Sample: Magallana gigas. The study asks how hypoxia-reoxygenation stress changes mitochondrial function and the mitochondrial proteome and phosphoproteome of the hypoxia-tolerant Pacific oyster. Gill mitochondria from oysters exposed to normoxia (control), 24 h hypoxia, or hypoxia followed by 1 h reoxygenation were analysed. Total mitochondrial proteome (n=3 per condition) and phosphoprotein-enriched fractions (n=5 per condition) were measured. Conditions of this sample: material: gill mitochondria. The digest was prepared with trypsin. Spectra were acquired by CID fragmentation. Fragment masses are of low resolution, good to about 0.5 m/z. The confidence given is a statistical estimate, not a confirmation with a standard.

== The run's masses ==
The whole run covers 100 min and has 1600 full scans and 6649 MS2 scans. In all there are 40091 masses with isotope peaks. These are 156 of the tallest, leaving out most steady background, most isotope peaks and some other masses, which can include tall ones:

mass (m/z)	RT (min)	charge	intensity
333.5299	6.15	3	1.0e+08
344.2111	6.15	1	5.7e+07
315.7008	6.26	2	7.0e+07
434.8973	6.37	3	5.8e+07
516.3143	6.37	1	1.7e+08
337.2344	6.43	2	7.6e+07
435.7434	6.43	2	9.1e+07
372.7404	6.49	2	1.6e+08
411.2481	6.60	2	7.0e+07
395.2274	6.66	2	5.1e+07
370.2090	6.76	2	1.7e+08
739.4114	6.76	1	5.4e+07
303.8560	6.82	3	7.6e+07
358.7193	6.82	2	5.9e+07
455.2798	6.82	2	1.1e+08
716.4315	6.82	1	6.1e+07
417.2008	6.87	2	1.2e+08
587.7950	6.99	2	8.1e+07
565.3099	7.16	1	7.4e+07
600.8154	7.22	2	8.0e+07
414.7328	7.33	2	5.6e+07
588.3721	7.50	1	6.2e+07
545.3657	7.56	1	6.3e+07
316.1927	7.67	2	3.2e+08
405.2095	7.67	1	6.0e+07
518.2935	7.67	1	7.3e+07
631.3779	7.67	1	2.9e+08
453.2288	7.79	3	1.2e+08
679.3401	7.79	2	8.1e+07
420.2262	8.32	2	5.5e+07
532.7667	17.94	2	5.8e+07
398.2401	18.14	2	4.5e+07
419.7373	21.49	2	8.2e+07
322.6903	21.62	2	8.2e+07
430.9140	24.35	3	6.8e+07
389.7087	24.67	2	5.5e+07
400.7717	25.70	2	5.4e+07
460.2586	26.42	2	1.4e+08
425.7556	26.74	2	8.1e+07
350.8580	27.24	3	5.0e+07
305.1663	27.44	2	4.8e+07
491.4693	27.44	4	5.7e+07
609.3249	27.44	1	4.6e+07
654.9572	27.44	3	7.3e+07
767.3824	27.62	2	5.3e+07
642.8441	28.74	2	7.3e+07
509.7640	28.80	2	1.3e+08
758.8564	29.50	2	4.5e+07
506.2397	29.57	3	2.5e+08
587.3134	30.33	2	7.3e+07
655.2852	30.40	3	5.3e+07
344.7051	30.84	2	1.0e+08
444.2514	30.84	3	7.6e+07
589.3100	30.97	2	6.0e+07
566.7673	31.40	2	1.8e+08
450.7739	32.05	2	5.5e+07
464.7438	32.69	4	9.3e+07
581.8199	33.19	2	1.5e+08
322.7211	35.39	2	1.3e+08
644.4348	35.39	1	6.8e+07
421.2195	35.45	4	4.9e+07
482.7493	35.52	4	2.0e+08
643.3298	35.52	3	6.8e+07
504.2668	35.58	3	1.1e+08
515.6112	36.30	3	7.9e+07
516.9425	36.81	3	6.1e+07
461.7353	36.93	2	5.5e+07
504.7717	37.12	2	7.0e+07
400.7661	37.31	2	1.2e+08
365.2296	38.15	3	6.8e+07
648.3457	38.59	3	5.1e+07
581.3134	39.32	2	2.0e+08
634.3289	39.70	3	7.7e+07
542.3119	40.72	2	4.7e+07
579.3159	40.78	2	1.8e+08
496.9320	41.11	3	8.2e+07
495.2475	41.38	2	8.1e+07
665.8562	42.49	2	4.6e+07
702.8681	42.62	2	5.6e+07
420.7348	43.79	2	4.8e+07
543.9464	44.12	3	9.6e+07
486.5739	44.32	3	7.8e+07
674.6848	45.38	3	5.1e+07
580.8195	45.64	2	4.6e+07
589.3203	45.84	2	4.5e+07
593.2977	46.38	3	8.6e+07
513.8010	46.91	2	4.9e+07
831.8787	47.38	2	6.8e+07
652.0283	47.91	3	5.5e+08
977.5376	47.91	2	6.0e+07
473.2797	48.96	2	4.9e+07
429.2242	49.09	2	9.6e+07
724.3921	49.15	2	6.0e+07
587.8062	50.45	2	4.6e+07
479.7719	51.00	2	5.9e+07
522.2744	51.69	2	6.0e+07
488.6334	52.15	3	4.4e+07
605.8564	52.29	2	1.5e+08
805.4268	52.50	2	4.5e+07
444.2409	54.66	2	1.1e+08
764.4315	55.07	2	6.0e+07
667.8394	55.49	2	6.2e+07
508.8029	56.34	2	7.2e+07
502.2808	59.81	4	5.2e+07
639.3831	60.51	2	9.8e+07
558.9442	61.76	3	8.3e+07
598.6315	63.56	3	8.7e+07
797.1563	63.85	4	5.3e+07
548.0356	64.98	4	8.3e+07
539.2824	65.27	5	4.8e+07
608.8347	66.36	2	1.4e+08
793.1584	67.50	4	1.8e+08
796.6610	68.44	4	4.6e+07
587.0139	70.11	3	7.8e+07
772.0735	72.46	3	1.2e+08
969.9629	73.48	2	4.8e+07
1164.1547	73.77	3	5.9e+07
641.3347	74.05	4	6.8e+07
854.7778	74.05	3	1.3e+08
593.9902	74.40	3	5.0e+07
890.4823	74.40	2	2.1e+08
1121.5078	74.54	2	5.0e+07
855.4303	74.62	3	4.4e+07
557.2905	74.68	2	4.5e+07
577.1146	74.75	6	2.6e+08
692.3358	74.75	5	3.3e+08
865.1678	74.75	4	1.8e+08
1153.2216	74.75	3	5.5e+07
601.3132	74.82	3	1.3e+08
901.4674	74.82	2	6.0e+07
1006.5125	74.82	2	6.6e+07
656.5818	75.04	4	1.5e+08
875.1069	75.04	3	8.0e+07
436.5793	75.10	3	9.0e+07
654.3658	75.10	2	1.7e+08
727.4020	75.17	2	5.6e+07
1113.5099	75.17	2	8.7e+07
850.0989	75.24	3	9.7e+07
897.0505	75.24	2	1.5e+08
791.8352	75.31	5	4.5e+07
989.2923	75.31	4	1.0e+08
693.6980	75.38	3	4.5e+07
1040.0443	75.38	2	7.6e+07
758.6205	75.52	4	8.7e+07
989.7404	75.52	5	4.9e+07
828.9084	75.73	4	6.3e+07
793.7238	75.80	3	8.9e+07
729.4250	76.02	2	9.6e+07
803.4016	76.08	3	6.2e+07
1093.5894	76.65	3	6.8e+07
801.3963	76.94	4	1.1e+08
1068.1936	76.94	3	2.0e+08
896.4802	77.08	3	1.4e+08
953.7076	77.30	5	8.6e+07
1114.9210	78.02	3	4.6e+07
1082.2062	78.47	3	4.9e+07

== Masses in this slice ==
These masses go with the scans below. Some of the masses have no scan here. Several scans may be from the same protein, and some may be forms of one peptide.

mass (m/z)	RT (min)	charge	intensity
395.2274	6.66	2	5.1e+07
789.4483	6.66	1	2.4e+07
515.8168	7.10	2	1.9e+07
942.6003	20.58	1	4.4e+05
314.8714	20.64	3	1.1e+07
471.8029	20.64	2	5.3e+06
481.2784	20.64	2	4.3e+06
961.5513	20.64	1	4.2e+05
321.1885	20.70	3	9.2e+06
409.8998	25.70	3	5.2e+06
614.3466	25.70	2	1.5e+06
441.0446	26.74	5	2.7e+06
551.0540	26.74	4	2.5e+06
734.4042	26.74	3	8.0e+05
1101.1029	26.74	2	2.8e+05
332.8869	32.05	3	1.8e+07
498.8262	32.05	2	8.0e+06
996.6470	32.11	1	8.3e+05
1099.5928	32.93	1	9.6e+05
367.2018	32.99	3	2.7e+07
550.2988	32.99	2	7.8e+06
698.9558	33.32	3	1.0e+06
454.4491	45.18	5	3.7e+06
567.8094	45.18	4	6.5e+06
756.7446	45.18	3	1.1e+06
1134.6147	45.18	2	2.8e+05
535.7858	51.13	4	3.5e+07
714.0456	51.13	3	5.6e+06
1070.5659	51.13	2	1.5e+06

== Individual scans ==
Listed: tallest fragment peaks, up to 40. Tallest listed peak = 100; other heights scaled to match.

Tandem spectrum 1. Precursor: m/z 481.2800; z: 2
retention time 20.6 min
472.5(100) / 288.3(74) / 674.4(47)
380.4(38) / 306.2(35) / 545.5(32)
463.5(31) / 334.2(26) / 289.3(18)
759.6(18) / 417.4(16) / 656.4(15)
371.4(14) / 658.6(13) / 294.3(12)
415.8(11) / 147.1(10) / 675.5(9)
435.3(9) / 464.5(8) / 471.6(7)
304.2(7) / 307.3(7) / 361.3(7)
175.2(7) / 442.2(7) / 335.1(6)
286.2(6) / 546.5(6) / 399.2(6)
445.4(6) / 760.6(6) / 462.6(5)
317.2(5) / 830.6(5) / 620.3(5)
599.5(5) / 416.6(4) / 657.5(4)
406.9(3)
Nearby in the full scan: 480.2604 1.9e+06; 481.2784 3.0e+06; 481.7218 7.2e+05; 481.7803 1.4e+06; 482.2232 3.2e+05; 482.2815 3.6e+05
Peptide: MATLKEIR, probability 0.99
Protein: F-ATPase gamma subunit (A0A8W8LM86, Magallana gigas)
Fragment assignments:
mz,ion
286.2,b_3-H2O
288.3,y_2
304.2,b_3
371.4,y_6-H2O++
380.4,y_6++
406.9,y_7-H2O++
415.8,y_7++
417.4,y_3
472.5,precursor-H2O++
545.5,y_4
546.5,y_4 13C
656.4,b_6-H2O
658.6,y_5
674.4,b_6
675.5,b_6 13C
759.6,y_6
760.6,y_6 13C
830.6,y_7

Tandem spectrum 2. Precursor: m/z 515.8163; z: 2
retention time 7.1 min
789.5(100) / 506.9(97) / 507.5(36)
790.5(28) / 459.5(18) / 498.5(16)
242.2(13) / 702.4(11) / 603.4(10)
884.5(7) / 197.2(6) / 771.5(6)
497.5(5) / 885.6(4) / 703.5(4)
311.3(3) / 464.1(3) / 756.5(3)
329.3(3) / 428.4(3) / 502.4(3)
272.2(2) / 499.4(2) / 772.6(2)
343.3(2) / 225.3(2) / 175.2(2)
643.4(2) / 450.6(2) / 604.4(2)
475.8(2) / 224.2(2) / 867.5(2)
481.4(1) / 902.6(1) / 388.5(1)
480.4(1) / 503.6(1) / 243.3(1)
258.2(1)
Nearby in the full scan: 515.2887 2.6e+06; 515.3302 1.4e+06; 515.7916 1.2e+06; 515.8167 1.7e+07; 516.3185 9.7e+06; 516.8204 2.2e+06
Peptide: LKSVTNIQK, probability 0.99
Protein: F-ATPase gamma subunit (A0A8W8LM86, Magallana gigas)
Fragment assignments:
mz,ion
225.3,b_2-NH3
242.2,b_2
311.3,b_3-H2O
329.3,b_3
428.4,b_4
459.5,y_8++
502.4,y_4
506.9,precursor-H2O++
603.4,y_5
604.4,y_5 13C
643.4,b_6
702.4,y_6
703.5,y_6 13C
756.5,b_7
771.5,y_7-H2O
789.5,y_7
790.5,y_7 13C
884.5,b_8
885.6,b_8 13C

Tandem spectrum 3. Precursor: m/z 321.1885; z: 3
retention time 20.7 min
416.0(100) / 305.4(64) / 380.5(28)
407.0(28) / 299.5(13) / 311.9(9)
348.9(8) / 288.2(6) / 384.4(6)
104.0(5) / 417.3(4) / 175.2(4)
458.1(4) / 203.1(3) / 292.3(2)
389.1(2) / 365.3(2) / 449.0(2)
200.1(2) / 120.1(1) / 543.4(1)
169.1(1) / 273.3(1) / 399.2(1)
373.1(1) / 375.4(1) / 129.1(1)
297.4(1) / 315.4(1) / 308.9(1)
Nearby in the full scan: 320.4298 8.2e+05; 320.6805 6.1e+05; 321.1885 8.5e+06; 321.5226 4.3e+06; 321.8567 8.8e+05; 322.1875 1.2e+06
The same neutral mass as scan 1, at another charge and at about the same time. The peaks in common include that scan's y_2, y_6++ and y_7++.
Peptide: MATLKEIR, probability 0.99
Protein: F-ATPase gamma subunit (A0A8W8LM86, Magallana gigas)
Fragment assignments:
mz,ion
175.2,y_1
203.1,b_2
288.2,y_2
380.5,y_6++
407.0,y_7-H2O++
416.0,y_7++

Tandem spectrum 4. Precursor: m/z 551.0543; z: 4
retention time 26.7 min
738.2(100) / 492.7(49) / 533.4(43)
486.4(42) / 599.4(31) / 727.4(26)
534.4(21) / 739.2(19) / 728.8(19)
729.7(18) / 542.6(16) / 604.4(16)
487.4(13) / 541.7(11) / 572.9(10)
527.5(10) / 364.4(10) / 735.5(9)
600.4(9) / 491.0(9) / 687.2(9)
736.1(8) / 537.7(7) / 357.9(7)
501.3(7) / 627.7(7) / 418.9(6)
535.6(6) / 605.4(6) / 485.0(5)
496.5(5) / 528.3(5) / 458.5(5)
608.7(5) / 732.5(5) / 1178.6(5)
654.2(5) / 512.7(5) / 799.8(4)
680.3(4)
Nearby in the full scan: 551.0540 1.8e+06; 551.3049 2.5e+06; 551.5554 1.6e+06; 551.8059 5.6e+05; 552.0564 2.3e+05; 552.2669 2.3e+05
Peptide: AERELKPAKPYGEQATALTK, probability 0.90
Protein: F-ATPase gamma subunit (A0A8W8LM86, Magallana gigas)
Fragment assignments:
mz,ion
364.4,b_6++
486.4,b_4
487.4,b_4 13C
491.0,b_13+++
492.7,y_14+++
533.4,y_5
534.4,y_5 13C
541.7,y_10++
572.9,y_16+++
599.4,b_5
600.4,b_5 13C
604.4,y_6
605.4,y_6 13C
654.2,y_12++
727.4,b_6
732.5,y_7
735.5,b_13++
738.2,y_14++
1178.6,y_11

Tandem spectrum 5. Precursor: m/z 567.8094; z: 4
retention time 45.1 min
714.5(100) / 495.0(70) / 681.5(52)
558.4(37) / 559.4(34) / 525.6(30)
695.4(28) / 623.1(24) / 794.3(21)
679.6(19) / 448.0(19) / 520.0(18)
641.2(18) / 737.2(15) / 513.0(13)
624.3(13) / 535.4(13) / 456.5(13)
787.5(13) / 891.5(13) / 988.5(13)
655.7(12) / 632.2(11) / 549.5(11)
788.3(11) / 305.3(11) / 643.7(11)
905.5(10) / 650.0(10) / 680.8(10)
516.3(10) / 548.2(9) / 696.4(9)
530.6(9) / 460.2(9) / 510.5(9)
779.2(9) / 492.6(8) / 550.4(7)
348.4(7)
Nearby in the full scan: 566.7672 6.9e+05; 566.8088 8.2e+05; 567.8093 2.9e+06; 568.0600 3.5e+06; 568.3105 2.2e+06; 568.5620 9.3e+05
Peptide: KVLGHFNDIGKAPPVFQDASK, probability 0.99
Protein: F-ATPase gamma subunit (A0A8W8LM86, Magallana gigas)
Fragment assignments:
mz,ion
305.3,y_3
348.4,y_6++
456.5,b_8++
460.2,b_13+++
492.6,b_14+++
495.0,y_9++
513.0,b_9++
525.6,b_15+++
530.6,y_10++
535.4,b_5
548.2,y_5
623.1,y_12++
641.2,b_12++
655.7,b_18+++
679.6,y_13++
681.5,y_19+++
695.4,y_6
696.4,y_6 13C
714.5,y_20+++
737.2,y_14++
787.5,b_15++
794.3,y_7 or y_15++
891.5,y_8
988.5,y_9

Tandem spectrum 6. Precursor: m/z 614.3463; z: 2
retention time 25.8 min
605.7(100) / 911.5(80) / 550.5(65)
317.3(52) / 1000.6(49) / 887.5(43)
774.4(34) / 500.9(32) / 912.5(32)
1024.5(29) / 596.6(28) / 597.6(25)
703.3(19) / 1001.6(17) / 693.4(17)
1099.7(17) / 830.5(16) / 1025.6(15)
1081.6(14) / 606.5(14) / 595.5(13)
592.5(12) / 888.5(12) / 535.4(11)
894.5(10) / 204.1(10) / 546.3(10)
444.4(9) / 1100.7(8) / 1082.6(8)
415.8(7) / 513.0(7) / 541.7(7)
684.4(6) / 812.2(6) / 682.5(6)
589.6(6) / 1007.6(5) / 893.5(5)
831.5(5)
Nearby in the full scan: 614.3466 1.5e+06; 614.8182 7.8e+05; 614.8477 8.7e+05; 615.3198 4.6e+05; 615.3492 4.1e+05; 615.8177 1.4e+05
Peptide: KVLGHFNDIGK, probability 0.99
Protein: F-ATPase gamma subunit (A0A8W8LM86, Magallana gigas)
Fragment assignments:
mz,ion
204.1,y_2
317.3,y_3
415.8,y_7++
444.4,y_8++
500.9,y_9++
513.0,b_9++
535.4,b_5
546.3,y_5
550.5,y_10++
605.7,precursor-H2O++
682.5,b_6
693.4,y_6
830.5,y_7
831.5,y_7 13C
887.5,y_8
888.5,y_8 13C
893.5,b_8-H2O
894.5,b_8-NH3
911.5,b_8
912.5,b_8 13C
1000.6,y_9
1001.6,y_9 13C
1007.6,b_9-NH3
1024.5,b_9
1025.6,b_9 13C
1081.6,b_10
1099.7,y_10
1100.7,y_10 13C

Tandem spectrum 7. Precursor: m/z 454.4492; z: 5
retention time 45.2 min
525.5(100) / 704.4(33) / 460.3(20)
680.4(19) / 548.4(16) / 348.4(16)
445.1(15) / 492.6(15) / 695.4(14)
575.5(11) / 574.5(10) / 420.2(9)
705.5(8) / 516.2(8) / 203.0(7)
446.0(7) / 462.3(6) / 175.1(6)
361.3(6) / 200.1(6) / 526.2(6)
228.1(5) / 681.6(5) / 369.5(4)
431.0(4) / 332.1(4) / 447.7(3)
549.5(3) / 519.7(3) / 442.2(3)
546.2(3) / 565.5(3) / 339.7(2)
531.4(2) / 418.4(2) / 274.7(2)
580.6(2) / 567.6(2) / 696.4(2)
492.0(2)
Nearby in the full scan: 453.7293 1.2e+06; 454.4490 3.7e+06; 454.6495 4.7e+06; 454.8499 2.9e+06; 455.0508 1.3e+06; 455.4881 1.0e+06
Same neutral mass as scan 5, in a different charge state and at about the same time. The peaks in common include scan 5's b_13+++, b_14+++, b_15+++, y_5, y_6 and y_6++.
Peptide: KVLGHFNDIGKAPPVFQDASK, probability 0.90
Protein: F-ATPase gamma subunit (A0A8W8LM86, Magallana gigas)
Fragment assignments:
mz,ion
228.1,b_2
348.4,y_6++
420.2,y_4
460.3,b_13+++
492.6,b_14+++
525.5,b_15+++
548.4,y_5
549.5,y_5 13C
574.5,b_16+++
680.4,b_13-H2O++
695.4,y_6
696.4,y_6 13C

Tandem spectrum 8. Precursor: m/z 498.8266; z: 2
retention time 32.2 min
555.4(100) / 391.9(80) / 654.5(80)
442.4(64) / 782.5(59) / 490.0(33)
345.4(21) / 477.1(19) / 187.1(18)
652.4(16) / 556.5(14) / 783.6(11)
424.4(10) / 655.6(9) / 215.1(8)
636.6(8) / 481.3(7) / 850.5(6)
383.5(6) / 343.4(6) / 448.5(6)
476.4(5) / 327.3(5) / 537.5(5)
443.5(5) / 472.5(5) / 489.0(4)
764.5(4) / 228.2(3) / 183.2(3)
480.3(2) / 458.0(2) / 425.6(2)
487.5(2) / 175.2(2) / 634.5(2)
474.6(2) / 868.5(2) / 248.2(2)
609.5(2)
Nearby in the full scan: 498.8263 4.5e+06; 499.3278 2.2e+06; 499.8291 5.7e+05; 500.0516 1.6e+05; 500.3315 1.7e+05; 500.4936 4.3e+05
Peptide: TLKVPLPTK, probability 0.99
Protein: F-ATPase gamma subunit (A0A8W8LM86, Magallana gigas)
Fragment assignments:
mz,ion
187.1,a_2
215.1,b_2
248.2,y_2
327.3,y_3-H2O
343.4,b_3
345.4,y_3
391.9,y_7++
424.4,b_4-H2O
442.4,b_4
443.5,b_4 13C
448.5,y_8++
490.0,precursor-H2O++
537.5,y_5-H2O
555.4,y_5
556.5,y_5 13C
634.5,b_6-H2O
636.6,y_6-H2O
652.4,b_6
654.5,y_6
655.6,y_6 13C
764.5,y_7-H2O
782.5,y_7
783.6,y_7 13C
850.5,b_8

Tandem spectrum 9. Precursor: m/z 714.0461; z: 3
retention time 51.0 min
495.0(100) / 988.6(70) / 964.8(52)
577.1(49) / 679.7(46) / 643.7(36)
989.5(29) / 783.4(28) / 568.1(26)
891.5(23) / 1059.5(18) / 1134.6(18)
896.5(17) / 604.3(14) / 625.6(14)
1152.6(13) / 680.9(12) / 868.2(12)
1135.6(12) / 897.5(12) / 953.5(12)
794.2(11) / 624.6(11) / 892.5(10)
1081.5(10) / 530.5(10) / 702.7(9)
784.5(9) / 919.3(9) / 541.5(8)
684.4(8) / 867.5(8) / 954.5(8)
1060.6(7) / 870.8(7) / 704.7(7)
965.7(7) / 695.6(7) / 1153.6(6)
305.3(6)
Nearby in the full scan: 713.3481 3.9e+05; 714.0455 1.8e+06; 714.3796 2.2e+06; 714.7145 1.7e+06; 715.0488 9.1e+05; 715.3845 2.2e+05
Relative to scan 5, this peptide measures about 128.09 Da lighter. The peaks in common include scan 5's y_3, y_8, y_9, y_9++, y_10++ and y_13++. Shifted by that mass, divided by the ion's charge: that scan's b_12++ to 577.1 (b_11++ here).
Peptide: VLGHFNDIGKAPPVFQDASK, probability 0.99
Protein: F-ATPase gamma subunit (A0A8W8LM86, Magallana gigas)
Fragment assignments:
mz,ion
305.3,y_3
495.0,y_9++
530.5,y_10++
541.5,b_10++
577.1,b_11++
624.6,y_17+++
625.6,b_12++
643.7,y_18+++
679.7,y_13++
783.4,b_7
784.5,b_7 13C
794.2,y_15++ or y_7
867.5,y_16++
891.5,y_8
892.5,y_8 13C
896.5,b_8
897.5,b_8 13C
953.5,b_9
954.5,b_9 13C
964.8,y_18++
988.6,y_9
989.5,y_9 13C
1059.5,y_10
1060.6,y_10 13C
1081.5,b_10
1134.6,b_11-H2O
1135.6,b_11-H2O 13C
1152.6,b_11
1153.6,b_11 13C

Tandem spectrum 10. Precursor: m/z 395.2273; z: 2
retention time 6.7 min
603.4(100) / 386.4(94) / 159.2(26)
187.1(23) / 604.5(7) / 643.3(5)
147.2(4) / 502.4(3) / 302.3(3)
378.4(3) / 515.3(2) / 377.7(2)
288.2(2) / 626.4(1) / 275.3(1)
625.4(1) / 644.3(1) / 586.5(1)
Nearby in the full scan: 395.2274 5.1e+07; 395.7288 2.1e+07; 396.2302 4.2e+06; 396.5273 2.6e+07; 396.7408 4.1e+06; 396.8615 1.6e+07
Compared with scan 2, the neutral mass is about 241.18 Da lighter. The peaks in common include scan 2's y_4 and y_5. Shifted by that mass: scan 2's b_4 to 187.1 (b_2 here), b_7 to 515.3 (b_5 here), b_8 to 643.3 (b_6 here).
Peptide: SVTNIQK, probability 0.95
Protein: F-ATPase gamma subunit (A0A8W8LM86, Magallana gigas)
Fragment assignments:
mz,ion
147.2,y_1
159.2,a_2
187.1,b_2
275.3,y_2
288.2,b_3
302.3,y_5++
386.4,precursor-H2O++
502.4,y_4
515.3,b_5
603.4,y_5
604.5,y_5 13C
625.4,b_6-H2O
643.3,b_6
644.3,b_6 13C

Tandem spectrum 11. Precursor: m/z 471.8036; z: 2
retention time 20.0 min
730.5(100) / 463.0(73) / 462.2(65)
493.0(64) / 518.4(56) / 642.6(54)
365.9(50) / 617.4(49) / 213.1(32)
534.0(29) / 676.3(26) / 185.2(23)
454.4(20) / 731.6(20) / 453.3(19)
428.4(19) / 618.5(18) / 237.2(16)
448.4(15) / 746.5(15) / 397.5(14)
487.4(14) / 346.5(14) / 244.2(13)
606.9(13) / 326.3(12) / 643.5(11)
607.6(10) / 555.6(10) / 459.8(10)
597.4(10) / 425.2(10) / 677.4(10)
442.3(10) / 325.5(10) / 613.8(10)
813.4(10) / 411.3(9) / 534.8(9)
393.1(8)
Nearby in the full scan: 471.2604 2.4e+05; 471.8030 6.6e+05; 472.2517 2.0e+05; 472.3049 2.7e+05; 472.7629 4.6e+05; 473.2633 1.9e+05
Peptide: LVLVGDKAK, probability 0.98
Protein: F-ATPase gamma subunit (A0A8W8LM86, Magallana gigas)
Fragment assignments:
mz,ion
185.2,a_2
213.1,b_2
326.3,b_3
365.9,y_7++
454.4,a_5
463.0,precursor-H2O++
518.4,y_5
597.4,b_6
617.4,y_6
618.5,y_6 13C
730.5,y_7
731.6,y_7 13C

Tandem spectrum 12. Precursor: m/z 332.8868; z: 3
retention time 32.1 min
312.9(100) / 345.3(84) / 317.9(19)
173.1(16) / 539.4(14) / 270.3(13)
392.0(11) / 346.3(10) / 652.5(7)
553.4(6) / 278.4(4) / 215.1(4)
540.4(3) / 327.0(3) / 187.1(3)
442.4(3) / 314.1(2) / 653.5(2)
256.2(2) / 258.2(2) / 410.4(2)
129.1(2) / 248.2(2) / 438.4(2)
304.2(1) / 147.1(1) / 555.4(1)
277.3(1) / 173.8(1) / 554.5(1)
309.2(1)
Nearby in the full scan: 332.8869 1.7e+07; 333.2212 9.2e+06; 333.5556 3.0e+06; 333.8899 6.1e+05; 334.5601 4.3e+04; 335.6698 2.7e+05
The same neutral mass as scan 8, in a different charge state and at about the same time. Recurring here: that scan's b_2, b_4, b_6, y_3, y_5 and y_7++.
Peptide: TLKVPLPTK, probability 0.99
Protein: F-ATPase gamma subunit (A0A8W8LM86, Magallana gigas)
Fragment assignments:
mz,ion
173.1,y_3++
187.1,a_2
215.1,b_2
270.3,b_5++
278.4,y_5++
317.9,b_6-H2O++
345.3,y_3
392.0,y_7++
442.4,b_4
539.4,b_5
540.4,b_5 13C
555.4,y_5
652.5,b_6
653.5,b_6 13C

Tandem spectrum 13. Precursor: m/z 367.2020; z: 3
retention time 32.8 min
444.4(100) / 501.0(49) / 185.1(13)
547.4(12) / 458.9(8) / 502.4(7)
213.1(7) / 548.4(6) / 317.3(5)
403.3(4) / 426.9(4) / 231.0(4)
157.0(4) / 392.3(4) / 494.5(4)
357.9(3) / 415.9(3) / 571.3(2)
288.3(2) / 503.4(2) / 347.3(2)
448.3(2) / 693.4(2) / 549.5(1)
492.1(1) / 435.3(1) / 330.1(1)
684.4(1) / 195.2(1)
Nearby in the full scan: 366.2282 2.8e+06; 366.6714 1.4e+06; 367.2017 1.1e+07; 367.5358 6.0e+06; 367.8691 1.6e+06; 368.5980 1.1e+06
Against scan 6, the neutral mass is about 128.09 Da lighter. Shared peaks include scan 6's y_3, y_6, y_7++, y_8++ and y_9++.
Peptide: VLGHFNDIGK, probability 0.99
Protein: F-ATPase gamma subunit (A0A8W8LM86, Magallana gigas)
Fragment assignments:
mz,ion
185.1,a_2
213.1,b_2
317.3,y_3
392.3,b_7++
415.9,y_7++
444.4,y_8++
501.0,y_9++
693.4,y_6

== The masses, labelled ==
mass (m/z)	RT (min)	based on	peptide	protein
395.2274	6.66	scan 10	SVTNIQK	F-ATPase gamma subunit (A0A8W8LM86)
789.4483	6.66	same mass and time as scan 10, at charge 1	SVTNIQK	F-ATPase gamma subunit (A0A8W8LM86)
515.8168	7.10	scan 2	LKSVTNIQK	F-ATPase gamma subunit (A0A8W8LM86)
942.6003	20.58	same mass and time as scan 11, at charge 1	LVLVGDKAK	F-ATPase gamma subunit (A0A8W8LM86)
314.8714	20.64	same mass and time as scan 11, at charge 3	LVLVGDKAK	F-ATPase gamma subunit (A0A8W8LM86)
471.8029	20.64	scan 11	LVLVGDKAK	F-ATPase gamma subunit (A0A8W8LM86)
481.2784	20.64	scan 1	MATLKEIR	F-ATPase gamma subunit (A0A8W8LM86)
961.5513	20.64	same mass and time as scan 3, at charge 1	MATLKEIR	F-ATPase gamma subunit (A0A8W8LM86)
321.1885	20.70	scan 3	MATLKEIR	F-ATPase gamma subunit (A0A8W8LM86)
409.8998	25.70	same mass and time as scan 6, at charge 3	KVLGHFNDIGK	F-ATPase gamma subunit (A0A8W8LM86)
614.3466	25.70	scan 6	KVLGHFNDIGK	F-ATPase gamma subunit (A0A8W8LM86)
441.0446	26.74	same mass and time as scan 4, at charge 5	AERELKPAKPYGEQATALTK	F-ATPase gamma subunit (A0A8W8LM86)
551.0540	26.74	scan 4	AERELKPAKPYGEQATALTK	F-ATPase gamma subunit (A0A8W8LM86)
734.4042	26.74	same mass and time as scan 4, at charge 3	AERELKPAKPYGEQATALTK	F-ATPase gamma subunit (A0A8W8LM86)
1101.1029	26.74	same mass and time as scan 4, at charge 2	AERELKPAKPYGEQATALTK	F-ATPase gamma subunit (A0A8W8LM86)
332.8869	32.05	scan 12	TLKVPLPTK	F-ATPase gamma subunit (A0A8W8LM86)
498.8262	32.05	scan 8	TLKVPLPTK	F-ATPase gamma subunit (A0A8W8LM86)
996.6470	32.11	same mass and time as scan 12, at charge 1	TLKVPLPTK	F-ATPase gamma subunit (A0A8W8LM86)
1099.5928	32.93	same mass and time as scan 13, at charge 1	VLGHFNDIGK	F-ATPase gamma subunit (A0A8W8LM86)
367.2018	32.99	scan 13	VLGHFNDIGK	F-ATPase gamma subunit (A0A8W8LM86)
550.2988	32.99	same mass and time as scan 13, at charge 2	VLGHFNDIGK	F-ATPase gamma subunit (A0A8W8LM86)
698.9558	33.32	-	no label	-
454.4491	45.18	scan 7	KVLGHFNDIGKAPPVFQDASK	F-ATPase gamma subunit (A0A8W8LM86)
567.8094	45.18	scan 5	KVLGHFNDIGKAPPVFQDASK	F-ATPase gamma subunit (A0A8W8LM86)
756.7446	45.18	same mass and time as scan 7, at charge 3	KVLGHFNDIGKAPPVFQDASK	F-ATPase gamma subunit (A0A8W8LM86)
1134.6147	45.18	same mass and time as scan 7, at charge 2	KVLGHFNDIGKAPPVFQDASK	F-ATPase gamma subunit (A0A8W8LM86)
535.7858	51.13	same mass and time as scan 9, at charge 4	VLGHFNDIGKAPPVFQDASK	F-ATPase gamma subunit (A0A8W8LM86)
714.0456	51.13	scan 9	VLGHFNDIGKAPPVFQDASK	F-ATPase gamma subunit (A0A8W8LM86)
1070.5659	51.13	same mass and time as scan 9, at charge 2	VLGHFNDIGKAPPVFQDASK	F-ATPase gamma subunit (A0A8W8LM86)

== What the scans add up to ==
- Scans 1, 2, 3, 4, 5, 6, 7, 8, 9, 10, 11, 12 and 13: 10 peptides of F-ATPase gamma subunit (A0A8W8LM86, Magallana gigas). These scans cover residues 19-26, 29-37, 53-72, 118-126, 136-156 and 187-195 of its 317 residues.